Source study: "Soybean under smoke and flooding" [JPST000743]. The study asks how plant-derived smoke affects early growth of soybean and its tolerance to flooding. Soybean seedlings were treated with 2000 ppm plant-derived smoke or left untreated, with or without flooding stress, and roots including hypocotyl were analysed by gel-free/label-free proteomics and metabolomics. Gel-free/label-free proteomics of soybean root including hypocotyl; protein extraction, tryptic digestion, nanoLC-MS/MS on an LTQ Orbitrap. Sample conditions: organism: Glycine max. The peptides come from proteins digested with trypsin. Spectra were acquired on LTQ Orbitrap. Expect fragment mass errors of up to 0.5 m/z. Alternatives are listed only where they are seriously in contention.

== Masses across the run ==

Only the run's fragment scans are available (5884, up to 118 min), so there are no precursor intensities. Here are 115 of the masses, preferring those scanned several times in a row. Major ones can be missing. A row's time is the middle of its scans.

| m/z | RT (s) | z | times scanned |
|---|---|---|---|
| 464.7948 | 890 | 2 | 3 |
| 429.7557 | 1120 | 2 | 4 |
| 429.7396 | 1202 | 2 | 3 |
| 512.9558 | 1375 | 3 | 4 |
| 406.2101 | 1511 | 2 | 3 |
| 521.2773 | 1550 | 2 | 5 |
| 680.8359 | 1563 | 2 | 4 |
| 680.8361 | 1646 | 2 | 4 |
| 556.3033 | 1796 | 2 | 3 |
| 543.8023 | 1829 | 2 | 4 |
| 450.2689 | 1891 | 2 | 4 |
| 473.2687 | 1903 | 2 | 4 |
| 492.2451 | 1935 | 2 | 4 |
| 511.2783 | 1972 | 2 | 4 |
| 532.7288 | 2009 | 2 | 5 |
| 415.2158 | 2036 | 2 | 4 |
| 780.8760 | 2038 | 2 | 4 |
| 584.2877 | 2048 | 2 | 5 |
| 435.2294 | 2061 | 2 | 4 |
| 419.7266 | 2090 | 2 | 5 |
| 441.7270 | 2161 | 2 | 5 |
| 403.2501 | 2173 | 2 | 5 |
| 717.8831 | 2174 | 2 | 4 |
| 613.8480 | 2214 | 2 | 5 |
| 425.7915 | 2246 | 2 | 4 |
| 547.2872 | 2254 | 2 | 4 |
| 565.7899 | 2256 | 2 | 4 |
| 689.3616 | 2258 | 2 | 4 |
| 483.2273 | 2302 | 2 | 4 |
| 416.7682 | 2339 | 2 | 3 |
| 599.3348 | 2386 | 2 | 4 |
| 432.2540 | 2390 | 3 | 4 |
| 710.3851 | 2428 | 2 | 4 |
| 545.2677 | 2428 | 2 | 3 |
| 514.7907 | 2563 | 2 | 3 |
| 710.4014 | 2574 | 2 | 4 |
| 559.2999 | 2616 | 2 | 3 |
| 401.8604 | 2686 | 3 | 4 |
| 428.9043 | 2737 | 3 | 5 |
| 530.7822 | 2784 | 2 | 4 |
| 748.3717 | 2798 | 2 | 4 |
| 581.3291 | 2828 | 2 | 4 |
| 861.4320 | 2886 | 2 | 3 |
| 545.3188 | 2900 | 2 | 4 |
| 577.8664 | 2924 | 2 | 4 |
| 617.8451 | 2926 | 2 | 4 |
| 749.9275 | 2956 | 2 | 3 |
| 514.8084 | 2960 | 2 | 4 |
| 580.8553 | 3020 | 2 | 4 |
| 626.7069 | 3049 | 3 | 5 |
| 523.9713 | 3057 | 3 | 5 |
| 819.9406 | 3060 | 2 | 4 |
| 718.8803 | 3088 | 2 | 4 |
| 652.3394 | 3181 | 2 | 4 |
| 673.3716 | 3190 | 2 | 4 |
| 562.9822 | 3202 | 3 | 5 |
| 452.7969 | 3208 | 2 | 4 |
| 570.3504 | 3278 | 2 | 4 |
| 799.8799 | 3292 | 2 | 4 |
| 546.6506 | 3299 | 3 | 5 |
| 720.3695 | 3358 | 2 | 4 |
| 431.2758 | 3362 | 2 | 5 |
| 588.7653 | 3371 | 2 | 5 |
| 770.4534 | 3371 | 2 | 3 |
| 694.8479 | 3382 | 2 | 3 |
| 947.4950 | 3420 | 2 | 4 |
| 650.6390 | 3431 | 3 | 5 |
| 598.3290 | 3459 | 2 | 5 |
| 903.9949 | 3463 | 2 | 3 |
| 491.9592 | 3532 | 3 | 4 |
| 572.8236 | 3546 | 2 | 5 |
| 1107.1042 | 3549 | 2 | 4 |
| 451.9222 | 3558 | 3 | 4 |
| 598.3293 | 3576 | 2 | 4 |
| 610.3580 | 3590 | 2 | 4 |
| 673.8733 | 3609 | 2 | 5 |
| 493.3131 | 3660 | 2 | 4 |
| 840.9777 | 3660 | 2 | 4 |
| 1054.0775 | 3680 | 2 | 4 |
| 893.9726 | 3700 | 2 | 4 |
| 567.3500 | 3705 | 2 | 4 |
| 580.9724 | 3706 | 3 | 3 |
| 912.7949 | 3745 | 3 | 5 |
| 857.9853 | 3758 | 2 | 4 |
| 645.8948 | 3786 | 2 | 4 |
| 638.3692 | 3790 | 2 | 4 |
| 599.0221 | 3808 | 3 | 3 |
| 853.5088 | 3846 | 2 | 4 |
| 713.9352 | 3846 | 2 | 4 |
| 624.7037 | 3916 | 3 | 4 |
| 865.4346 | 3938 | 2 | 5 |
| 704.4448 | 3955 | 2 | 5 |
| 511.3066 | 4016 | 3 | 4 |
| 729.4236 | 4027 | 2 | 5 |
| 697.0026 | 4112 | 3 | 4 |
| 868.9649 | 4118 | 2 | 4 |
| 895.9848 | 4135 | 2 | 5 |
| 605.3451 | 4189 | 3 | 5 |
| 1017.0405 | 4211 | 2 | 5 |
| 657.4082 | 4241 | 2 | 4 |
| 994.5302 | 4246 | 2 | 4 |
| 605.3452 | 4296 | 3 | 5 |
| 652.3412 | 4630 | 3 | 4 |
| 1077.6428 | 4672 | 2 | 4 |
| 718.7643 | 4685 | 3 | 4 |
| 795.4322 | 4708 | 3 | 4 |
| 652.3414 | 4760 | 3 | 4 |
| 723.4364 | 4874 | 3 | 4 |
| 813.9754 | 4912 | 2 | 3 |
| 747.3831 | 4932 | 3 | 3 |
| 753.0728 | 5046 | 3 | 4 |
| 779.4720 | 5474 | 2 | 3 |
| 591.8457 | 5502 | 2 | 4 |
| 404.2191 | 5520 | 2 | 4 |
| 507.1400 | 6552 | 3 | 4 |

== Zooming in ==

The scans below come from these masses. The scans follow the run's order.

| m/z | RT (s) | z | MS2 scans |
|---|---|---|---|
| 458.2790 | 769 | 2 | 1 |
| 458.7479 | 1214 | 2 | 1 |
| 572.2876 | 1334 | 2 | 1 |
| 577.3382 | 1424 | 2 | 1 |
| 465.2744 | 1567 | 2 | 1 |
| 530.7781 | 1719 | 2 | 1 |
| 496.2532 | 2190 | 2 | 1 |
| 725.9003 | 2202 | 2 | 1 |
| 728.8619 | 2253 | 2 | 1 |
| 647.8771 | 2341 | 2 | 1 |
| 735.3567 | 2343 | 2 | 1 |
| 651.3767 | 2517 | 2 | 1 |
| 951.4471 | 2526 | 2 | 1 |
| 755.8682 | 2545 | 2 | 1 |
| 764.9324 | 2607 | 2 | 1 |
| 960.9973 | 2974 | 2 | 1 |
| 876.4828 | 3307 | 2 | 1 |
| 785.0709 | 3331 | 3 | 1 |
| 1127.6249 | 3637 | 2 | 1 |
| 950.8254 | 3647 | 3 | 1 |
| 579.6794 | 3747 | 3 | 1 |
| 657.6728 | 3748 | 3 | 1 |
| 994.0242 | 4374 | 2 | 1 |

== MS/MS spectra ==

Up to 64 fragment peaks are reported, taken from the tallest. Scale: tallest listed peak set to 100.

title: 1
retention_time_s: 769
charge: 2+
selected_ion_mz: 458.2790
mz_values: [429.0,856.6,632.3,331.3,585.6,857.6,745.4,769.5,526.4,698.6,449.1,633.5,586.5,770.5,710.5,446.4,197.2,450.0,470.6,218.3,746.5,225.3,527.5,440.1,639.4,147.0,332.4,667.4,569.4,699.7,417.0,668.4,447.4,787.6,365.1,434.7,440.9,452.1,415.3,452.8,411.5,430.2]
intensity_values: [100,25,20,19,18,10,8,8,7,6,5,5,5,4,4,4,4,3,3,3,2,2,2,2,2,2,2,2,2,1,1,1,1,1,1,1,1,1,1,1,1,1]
Peak identities: 218.3: y2 +AK, 331.3: y3 +L, 446.4: y4 +D, 632.3: y6 +SV, 745.4: y7 +I, 470.6: b5, 585.6: b6 +D, 698.6: b7 +L, 769.5: b8 +A, 447.4: y4+i, 586.5: b6+i, 633.5: y6+i, 699.7: b7+i, 746.5: y7+i, 770.5: b8+i
Proposed sequence: GLISVDLAK [toss-up]; else GLLSVDLAK [toss-up]
The I/L forms fit the peaks equally well.

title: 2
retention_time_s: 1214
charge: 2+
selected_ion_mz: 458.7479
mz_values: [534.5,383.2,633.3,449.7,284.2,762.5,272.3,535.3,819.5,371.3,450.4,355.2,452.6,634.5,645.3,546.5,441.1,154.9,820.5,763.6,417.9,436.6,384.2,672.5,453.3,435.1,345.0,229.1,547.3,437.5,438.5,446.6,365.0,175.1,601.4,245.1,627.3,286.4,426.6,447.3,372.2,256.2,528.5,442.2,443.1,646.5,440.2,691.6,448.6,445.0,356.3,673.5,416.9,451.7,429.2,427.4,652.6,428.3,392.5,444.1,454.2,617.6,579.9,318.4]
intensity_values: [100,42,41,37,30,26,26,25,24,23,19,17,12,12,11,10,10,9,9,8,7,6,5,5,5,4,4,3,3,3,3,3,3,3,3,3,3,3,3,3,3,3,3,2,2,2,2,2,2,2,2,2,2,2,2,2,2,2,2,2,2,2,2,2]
Peak identities: 175.1: y1 +R, 272.3: y2 +P, 371.3: y3 +V, 534.5: y4 +Y, 633.3: y5 +V, 762.5: y6 +E, 819.5: y7 +G, 154.9: b2 +PG, 284.2: b3 +E, 383.2: b4 +V, 546.5: b5 +Y, 645.3: b6 +V, 627.3: b6-18, 256.2: a3, 355.2: a4, 449.7: parent-18(2+), 372.2: y3+i, 384.2: b4+i, 535.3: y4+i, 547.3: b5+i, 634.5: y5+i, 763.6: y6+i, 820.5: y7+i
Proposed sequence: PGEVYVPR [very likely]; else ALADYVHK [long shot]
More than one sequence is compatible with the scan.

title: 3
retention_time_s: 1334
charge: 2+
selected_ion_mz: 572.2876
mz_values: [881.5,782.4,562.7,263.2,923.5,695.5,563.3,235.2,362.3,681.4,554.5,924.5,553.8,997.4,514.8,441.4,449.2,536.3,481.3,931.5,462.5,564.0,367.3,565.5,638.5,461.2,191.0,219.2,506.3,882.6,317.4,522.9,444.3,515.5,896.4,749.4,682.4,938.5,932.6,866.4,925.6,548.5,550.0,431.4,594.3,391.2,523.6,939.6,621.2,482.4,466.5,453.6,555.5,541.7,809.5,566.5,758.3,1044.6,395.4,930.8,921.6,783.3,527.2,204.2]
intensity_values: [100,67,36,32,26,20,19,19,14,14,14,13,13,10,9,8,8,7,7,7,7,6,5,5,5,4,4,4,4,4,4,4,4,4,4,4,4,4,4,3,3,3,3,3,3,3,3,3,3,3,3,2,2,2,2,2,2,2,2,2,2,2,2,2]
Peak identities: 395.4: y3 +FTK, 638.5: y5 +DQ, 695.5: y6 +G, 782.4: y7 +S, 881.5: y8 +V, 441.4: y8(2+), 1044.6: y9 +Y, 263.2: b2 +VY, 362.3: b3 +V, 449.2: b4 +S, 749.4: b7 +GDQ, 896.4: b8 +F, 997.4: b9 +T, 431.4: b4-18, 235.2: a2, 563.3: parent-18(2+), 783.3: y7+i, 882.6: y8+i
Proposed sequence: VYVSGDQFTK [near certain]

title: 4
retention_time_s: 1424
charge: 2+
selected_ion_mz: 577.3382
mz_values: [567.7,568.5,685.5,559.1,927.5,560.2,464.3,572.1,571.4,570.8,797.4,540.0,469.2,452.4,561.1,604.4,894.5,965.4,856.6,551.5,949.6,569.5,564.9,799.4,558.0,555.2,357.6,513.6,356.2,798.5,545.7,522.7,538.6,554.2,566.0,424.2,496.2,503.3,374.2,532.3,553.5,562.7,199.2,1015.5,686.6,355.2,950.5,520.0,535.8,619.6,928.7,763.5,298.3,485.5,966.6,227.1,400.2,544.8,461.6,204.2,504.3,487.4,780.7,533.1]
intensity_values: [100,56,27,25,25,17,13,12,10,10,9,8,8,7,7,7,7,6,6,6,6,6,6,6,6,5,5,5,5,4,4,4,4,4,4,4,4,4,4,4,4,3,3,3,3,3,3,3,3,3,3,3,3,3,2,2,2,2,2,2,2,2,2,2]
Peak identities: 374.2: y3 +AQR, 487.4: y4 +L, 685.5: y6 +PT, 799.4: y7 +N, 856.6: y8 +G, 927.5: y9 +A, 464.3: y9(2+), 227.1: b2 +LI, 298.3: b3 +A, 355.2: b4 +G, 469.2: b5 +N, 356.2: y3-18, 571.4: y5-17, 763.5: b8-17, 199.2: a2, 686.6: y6+i
Proposed sequence: LIAGNPTLAQR [near certain]

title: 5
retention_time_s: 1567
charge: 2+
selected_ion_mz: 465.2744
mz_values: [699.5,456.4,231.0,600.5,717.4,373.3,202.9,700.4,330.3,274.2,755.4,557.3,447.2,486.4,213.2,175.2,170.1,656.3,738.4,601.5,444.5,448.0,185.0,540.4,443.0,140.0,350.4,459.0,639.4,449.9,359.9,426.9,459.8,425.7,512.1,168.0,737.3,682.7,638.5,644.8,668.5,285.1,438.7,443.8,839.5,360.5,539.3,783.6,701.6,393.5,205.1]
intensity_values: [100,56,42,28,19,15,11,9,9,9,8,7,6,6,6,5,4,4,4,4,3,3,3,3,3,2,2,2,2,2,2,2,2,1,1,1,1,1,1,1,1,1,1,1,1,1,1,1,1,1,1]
Peak identities: 175.2: y1 +R, 274.2: y2 +V, 373.3: y3 +V, 486.4: y4 +L, 600.5: y5 +N, 699.5: y6 +V, 350.4: y6(2+), 231.0: b2 +TE, 330.3: b3 +V, 444.5: b4 +N, 557.3: b5 +L, 656.3: b6 +V, 755.4: b7 +V, 213.2: b2-18, 540.4: b5-17, 639.4: b6-17, 738.4: b7-17, 202.9: a2, 456.4: parent-18(2+), 601.5: y5+i, 700.4: y6+i
Proposed sequence: TEVNLVVR [near certain]

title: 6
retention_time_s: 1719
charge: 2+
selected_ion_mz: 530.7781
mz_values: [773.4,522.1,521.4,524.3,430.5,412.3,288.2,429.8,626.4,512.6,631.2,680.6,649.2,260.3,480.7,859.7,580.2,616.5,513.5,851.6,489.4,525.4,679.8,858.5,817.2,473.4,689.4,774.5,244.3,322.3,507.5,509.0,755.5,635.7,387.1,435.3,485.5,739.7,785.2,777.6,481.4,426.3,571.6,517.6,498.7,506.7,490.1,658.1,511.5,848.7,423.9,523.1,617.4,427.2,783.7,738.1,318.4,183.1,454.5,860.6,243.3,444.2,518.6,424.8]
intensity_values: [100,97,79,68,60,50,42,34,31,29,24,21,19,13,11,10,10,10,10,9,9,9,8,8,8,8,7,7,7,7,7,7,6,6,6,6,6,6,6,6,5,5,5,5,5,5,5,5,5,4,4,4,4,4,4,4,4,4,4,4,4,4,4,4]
Peak identities: 244.3: y2 +PK, 412.3: y4 +PA, 626.4: y6 +TI, 773.4: y7 +M[Oxidation], 480.7: y8(2+) +W, 288.2: b2 +TW, 435.3: b3 +M[Oxidation], 649.2: b5 +TI, 817.2: b7 +PA, 631.2: b5-18, 260.3: a2, 522.1: parent-18(2+), 774.5: y7+i
Proposed sequence: TWM[Oxidation]TIPAPK [near certain]

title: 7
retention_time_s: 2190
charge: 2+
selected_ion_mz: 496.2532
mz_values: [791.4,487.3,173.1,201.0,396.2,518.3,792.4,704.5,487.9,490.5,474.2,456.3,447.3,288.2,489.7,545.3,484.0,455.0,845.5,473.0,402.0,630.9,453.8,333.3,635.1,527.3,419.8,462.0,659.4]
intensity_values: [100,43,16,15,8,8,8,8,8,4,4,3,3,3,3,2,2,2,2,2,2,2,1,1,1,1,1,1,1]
Peak identities: 333.3: y2 +WK, 447.3: y3 +N, 518.3: y4 +A, 704.5: y5 +W, 791.4: y6 +S, 396.2: y6(2+), 288.2: b3 +SIS, 474.2: b4 +W, 545.3: b5 +A, 659.4: b6 +N, 845.5: b7 +W, 456.3: b4-18, 173.1: a2, 487.3: parent-18(2+), 792.4: y6+i
Proposed sequence: SISWANWK [near certain]

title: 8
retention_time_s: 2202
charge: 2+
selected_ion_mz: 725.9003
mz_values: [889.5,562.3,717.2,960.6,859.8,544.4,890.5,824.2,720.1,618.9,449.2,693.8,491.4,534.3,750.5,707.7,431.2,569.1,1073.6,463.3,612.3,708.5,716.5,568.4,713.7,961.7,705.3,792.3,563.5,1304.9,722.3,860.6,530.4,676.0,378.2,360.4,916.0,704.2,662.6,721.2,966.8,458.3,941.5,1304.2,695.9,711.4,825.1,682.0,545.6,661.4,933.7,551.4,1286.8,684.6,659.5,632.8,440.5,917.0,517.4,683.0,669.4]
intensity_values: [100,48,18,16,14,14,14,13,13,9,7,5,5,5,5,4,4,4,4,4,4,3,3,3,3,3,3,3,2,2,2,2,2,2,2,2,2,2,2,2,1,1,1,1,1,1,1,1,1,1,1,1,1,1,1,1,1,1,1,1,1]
Peak identities: 889.5: y8, 960.6: y9 +A, 1073.6: y10 +I, 618.9: y11(2+) +Y, 491.4: b4, 562.3: b5 +A, 1304.9: b12, 544.4: b5-18, 463.3: a4, 534.3: a5, 717.2: parent-18(2+), 545.6: b5-18+i, 563.5: b5+i, 890.5: y8+i, 961.7: y9+i
Proposed sequence: ITYIAPPGQYSIK [near certain]

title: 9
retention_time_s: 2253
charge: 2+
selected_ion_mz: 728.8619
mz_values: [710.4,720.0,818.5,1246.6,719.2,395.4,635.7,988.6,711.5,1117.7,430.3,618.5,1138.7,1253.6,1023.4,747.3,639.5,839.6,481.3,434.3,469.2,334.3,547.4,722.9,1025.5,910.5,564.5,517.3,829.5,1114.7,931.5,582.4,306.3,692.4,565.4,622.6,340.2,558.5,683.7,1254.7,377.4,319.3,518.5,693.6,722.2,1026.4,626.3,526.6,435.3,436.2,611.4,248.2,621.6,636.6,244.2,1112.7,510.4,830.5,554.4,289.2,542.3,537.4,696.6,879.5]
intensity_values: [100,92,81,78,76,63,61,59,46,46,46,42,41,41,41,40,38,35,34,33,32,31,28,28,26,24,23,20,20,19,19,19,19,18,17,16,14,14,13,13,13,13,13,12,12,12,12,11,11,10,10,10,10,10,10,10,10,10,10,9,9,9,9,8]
Peak identities: 319.3: y3 +DGK, 434.3: y4 +D, 547.4: y5 +I, 618.5: y6 +A, 747.3: y7 +E, 818.5: y8 +A, 931.5: y9 +L, 988.6: y10 +G, 1117.7: y11 +E, 1246.6: y12 +E, 340.2: b3 +PLE, 469.2: b4 +E, 526.6: b5 +G, 639.5: b6 +L, 710.4: b7 +A, 839.6: b8 +E, 910.5: b9 +A, 1023.4: b10 +I, 1138.7: b11 +D, 1253.6: b12 +D, 621.6: b6-18, 692.4: b7-18, 611.4: a6, 720.0: parent-18(2+), 435.3: y4+i, 711.5: b7+i, 1254.7: b12+i
Proposed sequence: PLEEGLAEAIDDGK [near certain]

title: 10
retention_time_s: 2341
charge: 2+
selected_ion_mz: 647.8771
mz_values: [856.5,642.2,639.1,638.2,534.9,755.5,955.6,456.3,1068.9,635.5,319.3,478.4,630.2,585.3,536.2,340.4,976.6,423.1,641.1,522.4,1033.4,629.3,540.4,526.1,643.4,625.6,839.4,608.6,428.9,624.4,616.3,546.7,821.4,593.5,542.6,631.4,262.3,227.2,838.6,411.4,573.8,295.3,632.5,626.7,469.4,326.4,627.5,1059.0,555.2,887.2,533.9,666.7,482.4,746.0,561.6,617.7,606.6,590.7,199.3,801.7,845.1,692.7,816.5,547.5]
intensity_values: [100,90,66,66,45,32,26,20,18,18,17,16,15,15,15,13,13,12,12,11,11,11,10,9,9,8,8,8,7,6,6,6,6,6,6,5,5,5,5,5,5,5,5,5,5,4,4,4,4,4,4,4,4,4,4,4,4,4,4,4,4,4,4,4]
Peak identities: 262.3: y2 +SR, 319.3: y3 +G, 456.3: y4 +H, 585.3: y5 +E, 642.2: y6 +G, 755.5: y7 +L, 856.5: y8 +T, 428.9: y8(2+), 955.6: y9 +V, 478.4: y9(2+), 534.9: y10(2+) +L, 227.2: b2 +LL, 340.4: b3 +L, 540.4: b5 +VT, 976.6: b9, 624.4: y6-18, 838.6: y8-18, 839.4: y8-17, 522.4: b5-18, 635.5: b6-18, 692.7: b7-18, 199.3: a2, 411.4: a4, 639.1: parent-18(2+), 643.4: y6+i
Proposed sequence: LLLVTLGEHGSR [near certain]

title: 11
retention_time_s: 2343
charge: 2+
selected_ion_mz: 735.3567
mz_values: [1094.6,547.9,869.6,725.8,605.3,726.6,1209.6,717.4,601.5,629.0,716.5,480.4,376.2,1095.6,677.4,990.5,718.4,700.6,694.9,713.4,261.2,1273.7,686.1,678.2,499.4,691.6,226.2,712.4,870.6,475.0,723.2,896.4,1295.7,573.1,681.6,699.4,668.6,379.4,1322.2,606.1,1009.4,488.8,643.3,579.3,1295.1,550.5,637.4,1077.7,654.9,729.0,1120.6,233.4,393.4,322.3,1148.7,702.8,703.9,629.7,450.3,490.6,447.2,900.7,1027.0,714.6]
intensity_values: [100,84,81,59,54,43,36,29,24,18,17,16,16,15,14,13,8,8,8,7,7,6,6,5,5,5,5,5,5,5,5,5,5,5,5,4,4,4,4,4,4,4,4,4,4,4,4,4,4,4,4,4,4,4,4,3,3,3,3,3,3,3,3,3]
Peak identities: 322.3: y2 +FR, 480.4: y4 +SA, 643.3: y5 +Y, 869.6: y7 +PE, 499.4: y8(2+) +Q, 1094.6: y9 +P, 547.9: y9(2+), 1209.6: y10 +D, 605.3: y10(2+), 261.2: b2 +FL, 376.2: b3 +D, 601.5: b5 +PQ, 990.5: b8 +PEY, 1295.7: b11 +SAF, 870.6: y7+i, 1095.6: y9+i
Proposed sequence: FLDPQPEYSAFR [near certain]

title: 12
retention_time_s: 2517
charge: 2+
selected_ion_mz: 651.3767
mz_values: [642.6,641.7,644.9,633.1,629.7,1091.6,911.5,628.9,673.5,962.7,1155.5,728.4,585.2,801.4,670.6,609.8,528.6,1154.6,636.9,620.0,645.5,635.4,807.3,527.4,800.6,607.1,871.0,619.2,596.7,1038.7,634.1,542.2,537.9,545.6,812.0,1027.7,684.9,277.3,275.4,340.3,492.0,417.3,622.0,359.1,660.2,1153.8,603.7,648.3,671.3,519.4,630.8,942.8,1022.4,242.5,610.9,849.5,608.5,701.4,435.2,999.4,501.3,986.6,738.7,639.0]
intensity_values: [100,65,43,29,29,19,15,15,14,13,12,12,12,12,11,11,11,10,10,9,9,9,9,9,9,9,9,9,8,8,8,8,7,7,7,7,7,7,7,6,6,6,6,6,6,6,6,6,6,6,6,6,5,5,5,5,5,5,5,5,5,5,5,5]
Peak identities: 501.3: y4, 728.4: y6 +VQ, 962.7: y8 +YA, 1091.6: y9 +E, 340.3: b3 +PLE, 673.5: b6 +YAV, 801.4: b7 +Q, 1027.7: b9 +LI, 1155.5: b10 +Q, 642.6: parent-18(2+)
Proposed sequence: PLEYAVQLIQK [near certain]

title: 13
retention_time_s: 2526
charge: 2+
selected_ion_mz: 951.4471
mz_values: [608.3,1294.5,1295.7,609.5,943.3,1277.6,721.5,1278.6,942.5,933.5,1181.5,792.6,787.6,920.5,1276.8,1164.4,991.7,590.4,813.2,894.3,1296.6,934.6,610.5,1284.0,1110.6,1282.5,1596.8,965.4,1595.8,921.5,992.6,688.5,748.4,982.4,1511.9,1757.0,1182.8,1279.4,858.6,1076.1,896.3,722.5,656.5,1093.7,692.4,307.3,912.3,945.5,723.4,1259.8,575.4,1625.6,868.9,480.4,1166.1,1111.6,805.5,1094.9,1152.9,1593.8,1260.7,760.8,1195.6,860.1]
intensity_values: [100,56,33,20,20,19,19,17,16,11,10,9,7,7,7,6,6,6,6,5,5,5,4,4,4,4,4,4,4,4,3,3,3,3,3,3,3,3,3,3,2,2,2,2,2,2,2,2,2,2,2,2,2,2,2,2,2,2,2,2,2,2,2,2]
Peak identities: 307.3: y2 +C[Carbamidomethyl]K, 608.3: y5 +PGF, 721.5: y6 +L, 792.6: y7 +A, 920.5: y8 +Q, 991.7: y9 +A, 1282.5: y11 +QY, 1511.9: y13 +ND, 813.2: y14(2+) +I, 748.4: b6, 982.4: b8 +YA, 1110.6: b9 +Q, 1181.5: b10 +A, 1294.5: b11 +L, 1595.8: b14 +PGF, 590.4: y5-18, 894.3: b7-17, 965.4: b8-17, 1093.7: b9-17, 1164.4: b10-17, 1276.8: b11-18, 1277.6: b11-17, 942.5: parent-18(2+), 609.5: y5+i, 722.5: y6+i, 921.5: y8+i, 992.6: y9+i, 1111.6: b9+i, 1278.6: b11-17+i, 1295.7: b11+i, 1596.8: b14+i
Proposed sequence: YNINDQYAQALPGFC[Carbamidomethyl]K [near certain]

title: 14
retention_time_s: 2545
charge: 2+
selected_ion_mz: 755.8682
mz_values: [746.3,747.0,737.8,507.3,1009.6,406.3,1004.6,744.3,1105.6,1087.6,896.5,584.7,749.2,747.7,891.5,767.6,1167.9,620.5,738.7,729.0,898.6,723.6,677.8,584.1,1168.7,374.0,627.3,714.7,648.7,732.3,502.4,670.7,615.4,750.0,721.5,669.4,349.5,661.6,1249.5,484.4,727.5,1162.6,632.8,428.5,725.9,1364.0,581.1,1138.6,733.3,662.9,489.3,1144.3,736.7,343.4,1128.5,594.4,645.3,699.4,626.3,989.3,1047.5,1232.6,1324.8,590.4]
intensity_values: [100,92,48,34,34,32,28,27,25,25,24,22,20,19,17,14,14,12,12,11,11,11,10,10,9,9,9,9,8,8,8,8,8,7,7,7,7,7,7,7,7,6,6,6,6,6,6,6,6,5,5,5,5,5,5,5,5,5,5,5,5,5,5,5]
Peak identities: 406.3: y4, 507.3: y5 +T, 620.5: y6 +L, 767.6: y7 +F, 896.5: y8 +E, 1009.6: y9 +L, 1138.6: y10 +E, 1324.8: y12 +DA, 662.9: y12(2+), 502.4: b5, 615.4: b6 +L, 744.3: b7 +E, 891.5: b8 +F, 1004.6: b9 +L, 1105.6: b10 +T, 1162.6: b11 +G, 1249.5: b12 +S, 489.3: y5-18, 1087.6: b10-18, 1232.6: b12-17, 747.0: parent-18(2+)
Proposed sequence: VSDAELEFLTGSDK [near certain]

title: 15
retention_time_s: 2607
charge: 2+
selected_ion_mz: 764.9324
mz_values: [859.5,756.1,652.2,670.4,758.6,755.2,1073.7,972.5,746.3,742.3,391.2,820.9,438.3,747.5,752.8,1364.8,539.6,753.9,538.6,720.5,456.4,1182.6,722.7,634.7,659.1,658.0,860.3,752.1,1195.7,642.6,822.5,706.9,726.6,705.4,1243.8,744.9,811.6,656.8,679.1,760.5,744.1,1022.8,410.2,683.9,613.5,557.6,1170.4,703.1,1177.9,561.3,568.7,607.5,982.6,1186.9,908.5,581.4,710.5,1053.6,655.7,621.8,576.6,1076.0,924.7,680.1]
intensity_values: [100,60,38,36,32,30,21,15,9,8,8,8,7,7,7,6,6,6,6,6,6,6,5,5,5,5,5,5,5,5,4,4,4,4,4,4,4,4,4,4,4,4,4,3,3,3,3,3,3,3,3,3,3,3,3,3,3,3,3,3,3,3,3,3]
Peak identities: 859.5: y8, 972.5: y9 +L, 1073.7: y10 +T, 1243.8: y12 +GL, 456.4: b5, 670.4: b7 +TL, 1053.6: b11, 1182.6: b12 +E, 438.3: b5-18, 1364.8: b14-18, 756.1: parent-18(2+)
Proposed sequence: ATLGLTLPANTESLK [near certain]

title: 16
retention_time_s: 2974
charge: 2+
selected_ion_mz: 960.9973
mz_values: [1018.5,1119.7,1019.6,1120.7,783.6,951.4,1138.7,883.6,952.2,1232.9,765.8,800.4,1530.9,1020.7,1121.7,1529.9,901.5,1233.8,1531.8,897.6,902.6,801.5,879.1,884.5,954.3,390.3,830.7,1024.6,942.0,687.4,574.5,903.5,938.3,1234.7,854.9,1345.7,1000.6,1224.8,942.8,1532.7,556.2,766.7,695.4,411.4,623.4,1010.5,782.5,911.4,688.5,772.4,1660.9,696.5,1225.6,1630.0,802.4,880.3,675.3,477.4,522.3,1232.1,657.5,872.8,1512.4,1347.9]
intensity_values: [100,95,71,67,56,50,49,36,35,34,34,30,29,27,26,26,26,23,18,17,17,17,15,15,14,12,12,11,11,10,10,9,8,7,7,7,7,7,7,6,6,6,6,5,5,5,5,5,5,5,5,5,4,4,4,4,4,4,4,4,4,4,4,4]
Peak identities: 477.4: y5, 695.4: y7 +FA, 1018.5: y10 +PPE, 1119.7: y11 +T, 1660.9: y16, 657.5: y13-18(2+), 675.3: a6, 1345.7: a12, 390.3: y4 or b3, 1019.6: y10+i, 1120.7: y11+i
Proposed sequence: YPELSLVTPPEFASVGSK [very likely]

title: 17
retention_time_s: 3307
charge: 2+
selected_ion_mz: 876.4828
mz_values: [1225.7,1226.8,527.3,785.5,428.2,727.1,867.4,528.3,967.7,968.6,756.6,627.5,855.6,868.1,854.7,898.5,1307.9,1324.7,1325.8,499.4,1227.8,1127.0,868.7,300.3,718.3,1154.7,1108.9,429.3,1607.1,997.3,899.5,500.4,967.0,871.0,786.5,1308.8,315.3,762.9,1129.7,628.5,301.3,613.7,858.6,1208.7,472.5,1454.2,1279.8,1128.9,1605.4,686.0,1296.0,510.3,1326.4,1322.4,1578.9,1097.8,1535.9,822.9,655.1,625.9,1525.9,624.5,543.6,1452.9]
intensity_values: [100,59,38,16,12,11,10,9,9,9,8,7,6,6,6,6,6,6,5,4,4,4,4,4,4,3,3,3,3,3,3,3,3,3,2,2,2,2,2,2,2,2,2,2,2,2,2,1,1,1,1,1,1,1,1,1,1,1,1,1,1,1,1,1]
Peak identities: 785.5: y7, 898.5: y8 +L, 1225.7: y11 +PET, 1324.7: y12 +V, 727.1: y13(2+) +Q, 300.3: b2 +LW, 428.2: b3 +Q, 527.3: b4 +V, 854.7: b7 +PET, 967.7: b8 +L, 1307.9: y12-17, 499.4: a4, 867.4: parent-18(2+), 429.3: b3+i, 528.3: b4+i, 786.5: y7+i, 899.5: y8+i, 1226.8: y11+i, 1308.8: y12-17+i, 1325.8: y12+i
Proposed sequence: LWQVPETLPEEVLAK [near certain]

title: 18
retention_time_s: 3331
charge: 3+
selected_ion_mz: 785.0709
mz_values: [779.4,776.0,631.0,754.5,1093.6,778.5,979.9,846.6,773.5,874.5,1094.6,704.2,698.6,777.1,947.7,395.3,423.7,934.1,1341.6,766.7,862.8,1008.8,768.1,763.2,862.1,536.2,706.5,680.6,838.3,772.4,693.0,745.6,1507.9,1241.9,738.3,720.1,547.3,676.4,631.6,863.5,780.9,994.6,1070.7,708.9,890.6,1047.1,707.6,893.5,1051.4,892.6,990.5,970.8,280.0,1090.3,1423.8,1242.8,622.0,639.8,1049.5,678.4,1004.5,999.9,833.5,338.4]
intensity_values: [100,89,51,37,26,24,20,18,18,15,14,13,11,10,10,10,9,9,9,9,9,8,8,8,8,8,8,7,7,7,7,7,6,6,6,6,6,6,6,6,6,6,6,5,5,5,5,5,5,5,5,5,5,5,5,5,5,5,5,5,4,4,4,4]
Peak identities: 338.4: y2 +YR, 395.3: y3 +G, 678.4: y6 +ALV, 846.6: y8 +PA, 423.7: y8(2+), 947.7: y9 +T, 631.0: y12(2+) +PSE, 680.6: y13(2+) +V, 1047.1: y19(2+), 698.6: y19(3+), 994.6: b8, 1093.6: b9 +V, 704.2: b12(2+) +PSE, 1507.9: b13 +T, 754.5: b13(2+), 979.9: b18(2+), 1008.8: b19(2+) +G, 1090.3: b20(2+) +Y, 622.0: y12-18(2+), 745.6: b13-18(2+), 779.4: parent-18(3+), 1094.6: b9+i
Proposed sequence: IFFANHTYVPSETPAALVGYR [very likely]

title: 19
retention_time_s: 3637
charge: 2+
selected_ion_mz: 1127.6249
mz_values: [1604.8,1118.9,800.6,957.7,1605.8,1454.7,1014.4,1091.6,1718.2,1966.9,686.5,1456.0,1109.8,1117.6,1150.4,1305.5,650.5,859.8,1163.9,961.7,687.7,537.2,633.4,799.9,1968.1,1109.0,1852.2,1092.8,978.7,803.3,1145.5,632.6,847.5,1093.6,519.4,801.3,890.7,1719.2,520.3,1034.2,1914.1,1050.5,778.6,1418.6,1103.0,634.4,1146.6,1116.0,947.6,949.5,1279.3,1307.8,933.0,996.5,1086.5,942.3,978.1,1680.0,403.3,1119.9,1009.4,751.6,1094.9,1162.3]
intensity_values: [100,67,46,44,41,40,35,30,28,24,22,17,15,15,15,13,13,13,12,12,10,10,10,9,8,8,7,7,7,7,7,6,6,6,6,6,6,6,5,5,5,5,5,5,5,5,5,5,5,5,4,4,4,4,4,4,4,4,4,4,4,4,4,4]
Peak identities: 403.3: y3 +DLR, 800.6: y7, 947.6: y8 +F, 1091.6: y10 +GS, 1305.5: y12 +TI, 1604.8: y15 +PTT, 1718.2: y16 +L, 859.8: y16(2+), 1914.1: y18 +PV, 957.7: y18(2+), 1014.4: y19(2+) +L, 537.2: b5, 650.5: b6 +L, 949.5: b9 +PTT, 1050.5: b10 +T, 1163.9: b11 +I, 1307.8: b13 +GS, 1454.7: b14 +F, 1680.0: b16 +PQ, 1852.2: b18 +TA, 1966.9: b19 +D, 686.5: y6-17, 519.4: b5-18, 632.6: b6-18, 633.4: b6-17, 1118.9: parent-18(2+), 634.4: b6-17+i, 687.7: y6-17+i, 1092.8: y10+i, 1605.8: y15+i, 1719.2: y16+i
Proposed sequence: LNLPVLPTTTIGSFPQTADLR [near certain]

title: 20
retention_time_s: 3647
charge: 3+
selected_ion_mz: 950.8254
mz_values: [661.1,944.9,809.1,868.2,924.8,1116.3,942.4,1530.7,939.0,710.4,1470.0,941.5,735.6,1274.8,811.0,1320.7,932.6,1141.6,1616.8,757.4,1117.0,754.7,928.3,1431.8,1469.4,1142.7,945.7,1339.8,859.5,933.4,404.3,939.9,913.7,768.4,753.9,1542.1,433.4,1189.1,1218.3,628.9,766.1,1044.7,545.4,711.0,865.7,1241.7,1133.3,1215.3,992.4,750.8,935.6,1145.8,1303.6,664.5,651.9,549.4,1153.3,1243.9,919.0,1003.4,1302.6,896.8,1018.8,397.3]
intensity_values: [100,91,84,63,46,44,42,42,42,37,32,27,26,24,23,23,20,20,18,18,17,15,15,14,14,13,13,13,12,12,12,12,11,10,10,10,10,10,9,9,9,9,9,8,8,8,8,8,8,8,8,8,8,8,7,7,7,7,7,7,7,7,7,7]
Peak identities: 404.3: y3 +TQR, 664.5: y5 +IF, 1320.7: y12, 661.1: y12(2+), 710.4: y13(2+) +V, 753.9: y14(2+) +S, 811.0: y15(2+) +N, 868.2: y16(2+) +N, 924.8: y17(2+) +L, 1117.0: y21(2+), 932.6: b8, 1003.4: b9 +A, 1431.8: b13, 1530.7: b14 +V, 766.1: b14(2+), 1274.8: b24(2+), 1302.6: y12-18, 1303.6: y12-17, 1141.6: b22-18(2+), 1215.3: b23-18(2+), 944.9: parent-18(3+), 933.4: b8+i
Proposed sequence: FQTLEEAIALNNSVPQGLSSSIFTQR [very likely]

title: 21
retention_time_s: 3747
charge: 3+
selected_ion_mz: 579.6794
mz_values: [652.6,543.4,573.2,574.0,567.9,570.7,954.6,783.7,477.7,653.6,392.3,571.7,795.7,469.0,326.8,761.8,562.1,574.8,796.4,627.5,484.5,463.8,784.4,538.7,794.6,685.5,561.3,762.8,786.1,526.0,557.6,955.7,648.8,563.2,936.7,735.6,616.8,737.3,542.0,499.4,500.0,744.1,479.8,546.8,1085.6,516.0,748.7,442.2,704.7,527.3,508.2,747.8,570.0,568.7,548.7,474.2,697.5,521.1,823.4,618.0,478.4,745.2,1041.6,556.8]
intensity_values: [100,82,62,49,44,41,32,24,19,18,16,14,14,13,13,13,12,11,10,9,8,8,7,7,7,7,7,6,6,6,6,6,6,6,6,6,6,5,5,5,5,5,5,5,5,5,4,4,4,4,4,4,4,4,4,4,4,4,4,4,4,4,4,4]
Peak identities: 652.6: y6, 326.8: y6(2+), 783.7: y7 +M, 392.3: y7(2+), 954.6: b9, 477.7: b9(2+), 1085.6: b10 +M, 796.4: b15(2+), 469.0: b9-18(2+), 955.7: b9+i
Proposed sequence: LPTEVISTIMPLPVVK [very likely]

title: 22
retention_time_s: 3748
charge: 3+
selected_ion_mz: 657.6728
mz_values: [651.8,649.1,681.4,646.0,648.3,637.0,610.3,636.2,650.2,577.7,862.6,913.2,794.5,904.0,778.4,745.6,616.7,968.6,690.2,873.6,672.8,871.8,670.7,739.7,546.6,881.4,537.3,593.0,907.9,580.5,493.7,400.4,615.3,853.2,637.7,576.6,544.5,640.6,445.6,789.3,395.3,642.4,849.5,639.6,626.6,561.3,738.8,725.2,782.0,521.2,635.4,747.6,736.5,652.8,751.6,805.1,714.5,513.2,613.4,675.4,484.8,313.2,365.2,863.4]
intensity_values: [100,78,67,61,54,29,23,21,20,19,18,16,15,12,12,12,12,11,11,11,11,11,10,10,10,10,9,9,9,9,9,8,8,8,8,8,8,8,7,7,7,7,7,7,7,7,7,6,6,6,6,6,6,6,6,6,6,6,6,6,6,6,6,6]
Peak identities: 395.3: y3 +FTK, 610.3: y5 +QS, 681.4: y6 +A, 794.5: y7 +L, 881.4: y8 +S, 968.6: y9 +S, 484.8: y9(2+), 751.6: y13(2+), 873.6: y15(2+) +PM[Oxidation], 646.0: b11(2+), 745.6: b13(2+) +AQ, 862.6: b15(2+) +SF, 913.2: b16(2+) +T, 580.5: b10-18(2+), 637.0: b11-18(2+), 904.0: b16-18(2+)
Proposed sequence: PKPM[Oxidation]TVFWSSLAQSFTK [very likely]

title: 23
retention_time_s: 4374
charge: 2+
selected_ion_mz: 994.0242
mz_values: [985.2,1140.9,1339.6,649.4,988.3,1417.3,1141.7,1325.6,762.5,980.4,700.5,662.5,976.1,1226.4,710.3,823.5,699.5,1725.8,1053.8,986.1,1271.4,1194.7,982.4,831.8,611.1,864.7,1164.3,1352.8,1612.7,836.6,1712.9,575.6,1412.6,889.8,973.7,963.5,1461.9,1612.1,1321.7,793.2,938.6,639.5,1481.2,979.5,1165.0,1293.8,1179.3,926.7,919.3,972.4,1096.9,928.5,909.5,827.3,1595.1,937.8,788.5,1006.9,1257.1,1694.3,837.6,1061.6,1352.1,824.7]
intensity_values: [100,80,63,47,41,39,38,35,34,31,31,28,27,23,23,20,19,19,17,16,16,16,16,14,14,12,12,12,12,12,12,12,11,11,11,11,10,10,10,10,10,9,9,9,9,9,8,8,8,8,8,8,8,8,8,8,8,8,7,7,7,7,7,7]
Peak identities: 662.5: y6, 793.2: y7 +M, 1164.3: y11, 1461.9: y14 +LAL, 710.3: b7, 823.5: b8 +L, 1194.7: b12, 1325.6: b13 +M, 1412.6: b14 +S, 1612.7: b16 +SL, 1725.8: b17 +L, 639.5: b6 or y12(2+), 938.6: b9 or y18(2+), 985.2: parent-18(2+)
Proposed sequence: [Gln->pyro-Glu]-QTITVLALDNAAMSSLLDK [near certain]

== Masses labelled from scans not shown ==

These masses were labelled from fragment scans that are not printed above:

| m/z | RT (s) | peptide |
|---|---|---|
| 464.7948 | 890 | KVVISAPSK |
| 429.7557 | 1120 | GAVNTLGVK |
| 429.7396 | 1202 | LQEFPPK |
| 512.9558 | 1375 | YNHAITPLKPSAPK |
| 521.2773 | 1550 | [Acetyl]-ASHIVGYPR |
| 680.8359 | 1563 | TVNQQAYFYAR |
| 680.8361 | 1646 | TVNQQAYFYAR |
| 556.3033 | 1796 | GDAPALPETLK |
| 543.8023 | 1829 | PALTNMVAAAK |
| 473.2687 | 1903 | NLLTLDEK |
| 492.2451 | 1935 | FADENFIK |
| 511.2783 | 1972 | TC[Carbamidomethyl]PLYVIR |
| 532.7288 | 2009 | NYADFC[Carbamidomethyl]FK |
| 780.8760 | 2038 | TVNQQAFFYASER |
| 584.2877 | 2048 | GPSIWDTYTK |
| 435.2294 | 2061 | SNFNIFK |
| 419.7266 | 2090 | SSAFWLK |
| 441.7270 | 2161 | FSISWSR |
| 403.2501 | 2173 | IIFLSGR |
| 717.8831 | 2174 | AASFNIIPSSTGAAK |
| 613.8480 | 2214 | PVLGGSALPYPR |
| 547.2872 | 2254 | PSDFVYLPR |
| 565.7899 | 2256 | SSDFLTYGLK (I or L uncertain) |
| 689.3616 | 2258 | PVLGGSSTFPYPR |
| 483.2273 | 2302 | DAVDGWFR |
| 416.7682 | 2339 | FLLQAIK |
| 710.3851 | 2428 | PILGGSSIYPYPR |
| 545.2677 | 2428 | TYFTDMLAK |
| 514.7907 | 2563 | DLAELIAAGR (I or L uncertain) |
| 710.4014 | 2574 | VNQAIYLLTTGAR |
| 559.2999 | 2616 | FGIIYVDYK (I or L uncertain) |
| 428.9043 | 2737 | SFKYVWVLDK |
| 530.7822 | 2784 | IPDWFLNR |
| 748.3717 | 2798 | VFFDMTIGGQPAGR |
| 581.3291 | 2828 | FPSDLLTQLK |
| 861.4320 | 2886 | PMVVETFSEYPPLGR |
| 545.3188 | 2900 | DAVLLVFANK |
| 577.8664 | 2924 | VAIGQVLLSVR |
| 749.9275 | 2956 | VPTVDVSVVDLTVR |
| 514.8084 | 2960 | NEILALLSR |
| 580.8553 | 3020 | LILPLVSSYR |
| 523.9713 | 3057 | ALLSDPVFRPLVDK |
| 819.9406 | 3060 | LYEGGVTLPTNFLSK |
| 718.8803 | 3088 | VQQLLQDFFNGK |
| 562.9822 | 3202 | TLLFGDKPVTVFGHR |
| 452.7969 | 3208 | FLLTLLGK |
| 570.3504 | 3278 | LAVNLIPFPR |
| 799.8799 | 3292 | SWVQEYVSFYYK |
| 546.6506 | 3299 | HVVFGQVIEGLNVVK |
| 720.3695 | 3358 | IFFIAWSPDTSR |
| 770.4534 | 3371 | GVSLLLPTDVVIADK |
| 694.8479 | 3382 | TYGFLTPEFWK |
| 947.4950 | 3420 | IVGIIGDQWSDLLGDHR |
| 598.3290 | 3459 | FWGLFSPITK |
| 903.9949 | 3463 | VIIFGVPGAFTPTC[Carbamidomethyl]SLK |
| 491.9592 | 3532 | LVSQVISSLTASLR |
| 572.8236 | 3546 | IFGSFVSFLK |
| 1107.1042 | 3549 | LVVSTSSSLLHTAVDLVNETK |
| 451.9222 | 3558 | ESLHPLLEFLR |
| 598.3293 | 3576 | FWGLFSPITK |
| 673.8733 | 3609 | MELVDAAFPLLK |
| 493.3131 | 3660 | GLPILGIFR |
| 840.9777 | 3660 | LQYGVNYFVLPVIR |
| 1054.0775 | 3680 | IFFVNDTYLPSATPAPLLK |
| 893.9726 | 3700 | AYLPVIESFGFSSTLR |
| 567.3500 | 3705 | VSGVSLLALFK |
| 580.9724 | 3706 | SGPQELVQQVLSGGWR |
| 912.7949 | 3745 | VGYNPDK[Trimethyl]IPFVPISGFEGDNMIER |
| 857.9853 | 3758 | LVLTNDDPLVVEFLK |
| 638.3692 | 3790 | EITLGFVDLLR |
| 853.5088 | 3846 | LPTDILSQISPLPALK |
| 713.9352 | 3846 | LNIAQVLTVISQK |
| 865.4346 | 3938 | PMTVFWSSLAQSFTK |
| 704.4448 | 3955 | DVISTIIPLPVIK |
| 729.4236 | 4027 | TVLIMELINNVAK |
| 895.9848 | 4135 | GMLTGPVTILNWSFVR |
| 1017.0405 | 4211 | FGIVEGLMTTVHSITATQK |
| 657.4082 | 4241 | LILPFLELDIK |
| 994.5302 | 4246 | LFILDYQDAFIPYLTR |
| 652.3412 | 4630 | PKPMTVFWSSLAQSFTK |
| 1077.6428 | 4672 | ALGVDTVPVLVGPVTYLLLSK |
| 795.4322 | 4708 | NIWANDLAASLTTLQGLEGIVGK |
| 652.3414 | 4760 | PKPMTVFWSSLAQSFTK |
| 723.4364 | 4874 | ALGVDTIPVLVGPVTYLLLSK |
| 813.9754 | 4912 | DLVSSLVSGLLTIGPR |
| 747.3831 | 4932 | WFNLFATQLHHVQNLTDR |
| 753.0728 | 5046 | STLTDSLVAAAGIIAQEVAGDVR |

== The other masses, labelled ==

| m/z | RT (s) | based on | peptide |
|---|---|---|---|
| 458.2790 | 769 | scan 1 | GLISVDLAK (I or L uncertain) |
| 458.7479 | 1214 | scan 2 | PGEVYVPR |
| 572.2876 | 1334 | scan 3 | VYVSGDQFTK |
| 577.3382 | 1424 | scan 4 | LIAGNPTLAQR |
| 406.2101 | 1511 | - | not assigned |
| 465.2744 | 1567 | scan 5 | TEVNLVVR |
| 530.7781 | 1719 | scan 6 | TWM[Oxidation]TIPAPK |
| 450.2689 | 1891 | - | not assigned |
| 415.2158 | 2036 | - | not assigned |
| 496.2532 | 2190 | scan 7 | SISWANWK |
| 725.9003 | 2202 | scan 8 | ITYIAPPGQYSIK |
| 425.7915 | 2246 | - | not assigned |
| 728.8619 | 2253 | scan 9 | PLEEGLAEAIDDGK |
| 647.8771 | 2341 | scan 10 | LLLVTLGEHGSR |
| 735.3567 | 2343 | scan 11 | FLDPQPEYSAFR |
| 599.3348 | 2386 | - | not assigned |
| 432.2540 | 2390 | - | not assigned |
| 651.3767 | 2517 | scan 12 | PLEYAVQLIQK |
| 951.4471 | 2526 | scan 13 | YNINDQYAQALPGFC[Carbamidomethyl]K |
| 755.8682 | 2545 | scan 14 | VSDAELEFLTGSDK |
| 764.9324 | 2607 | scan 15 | ATLGLTLPANTESLK |
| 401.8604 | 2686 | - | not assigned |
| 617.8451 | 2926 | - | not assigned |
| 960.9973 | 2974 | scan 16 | YPELSLVTPPEFASVGSK |
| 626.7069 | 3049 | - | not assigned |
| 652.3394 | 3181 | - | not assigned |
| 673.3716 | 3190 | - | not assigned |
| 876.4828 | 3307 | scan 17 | LWQVPETLPEEVLAK |
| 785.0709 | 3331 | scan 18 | IFFANHTYVPSETPAALVGYR |
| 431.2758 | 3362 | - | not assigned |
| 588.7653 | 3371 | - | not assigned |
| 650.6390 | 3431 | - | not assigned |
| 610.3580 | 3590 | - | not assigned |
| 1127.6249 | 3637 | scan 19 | LNLPVLPTTTIGSFPQTADLR |
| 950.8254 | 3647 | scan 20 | FQTLEEAIALNNSVPQGLSSSIFTQR |
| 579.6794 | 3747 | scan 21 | LPTEVISTIMPLPVVK |
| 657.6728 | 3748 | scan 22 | PKPM[Oxidation]TVFWSSLAQSFTK |
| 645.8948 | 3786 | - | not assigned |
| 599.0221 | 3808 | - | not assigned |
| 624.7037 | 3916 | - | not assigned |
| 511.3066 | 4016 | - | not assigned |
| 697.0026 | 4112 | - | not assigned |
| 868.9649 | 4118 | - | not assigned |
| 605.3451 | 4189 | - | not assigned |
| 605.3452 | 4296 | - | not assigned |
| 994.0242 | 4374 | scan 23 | [Gln->pyro-Glu]-QTITVLALDNAAMSSLLDK |
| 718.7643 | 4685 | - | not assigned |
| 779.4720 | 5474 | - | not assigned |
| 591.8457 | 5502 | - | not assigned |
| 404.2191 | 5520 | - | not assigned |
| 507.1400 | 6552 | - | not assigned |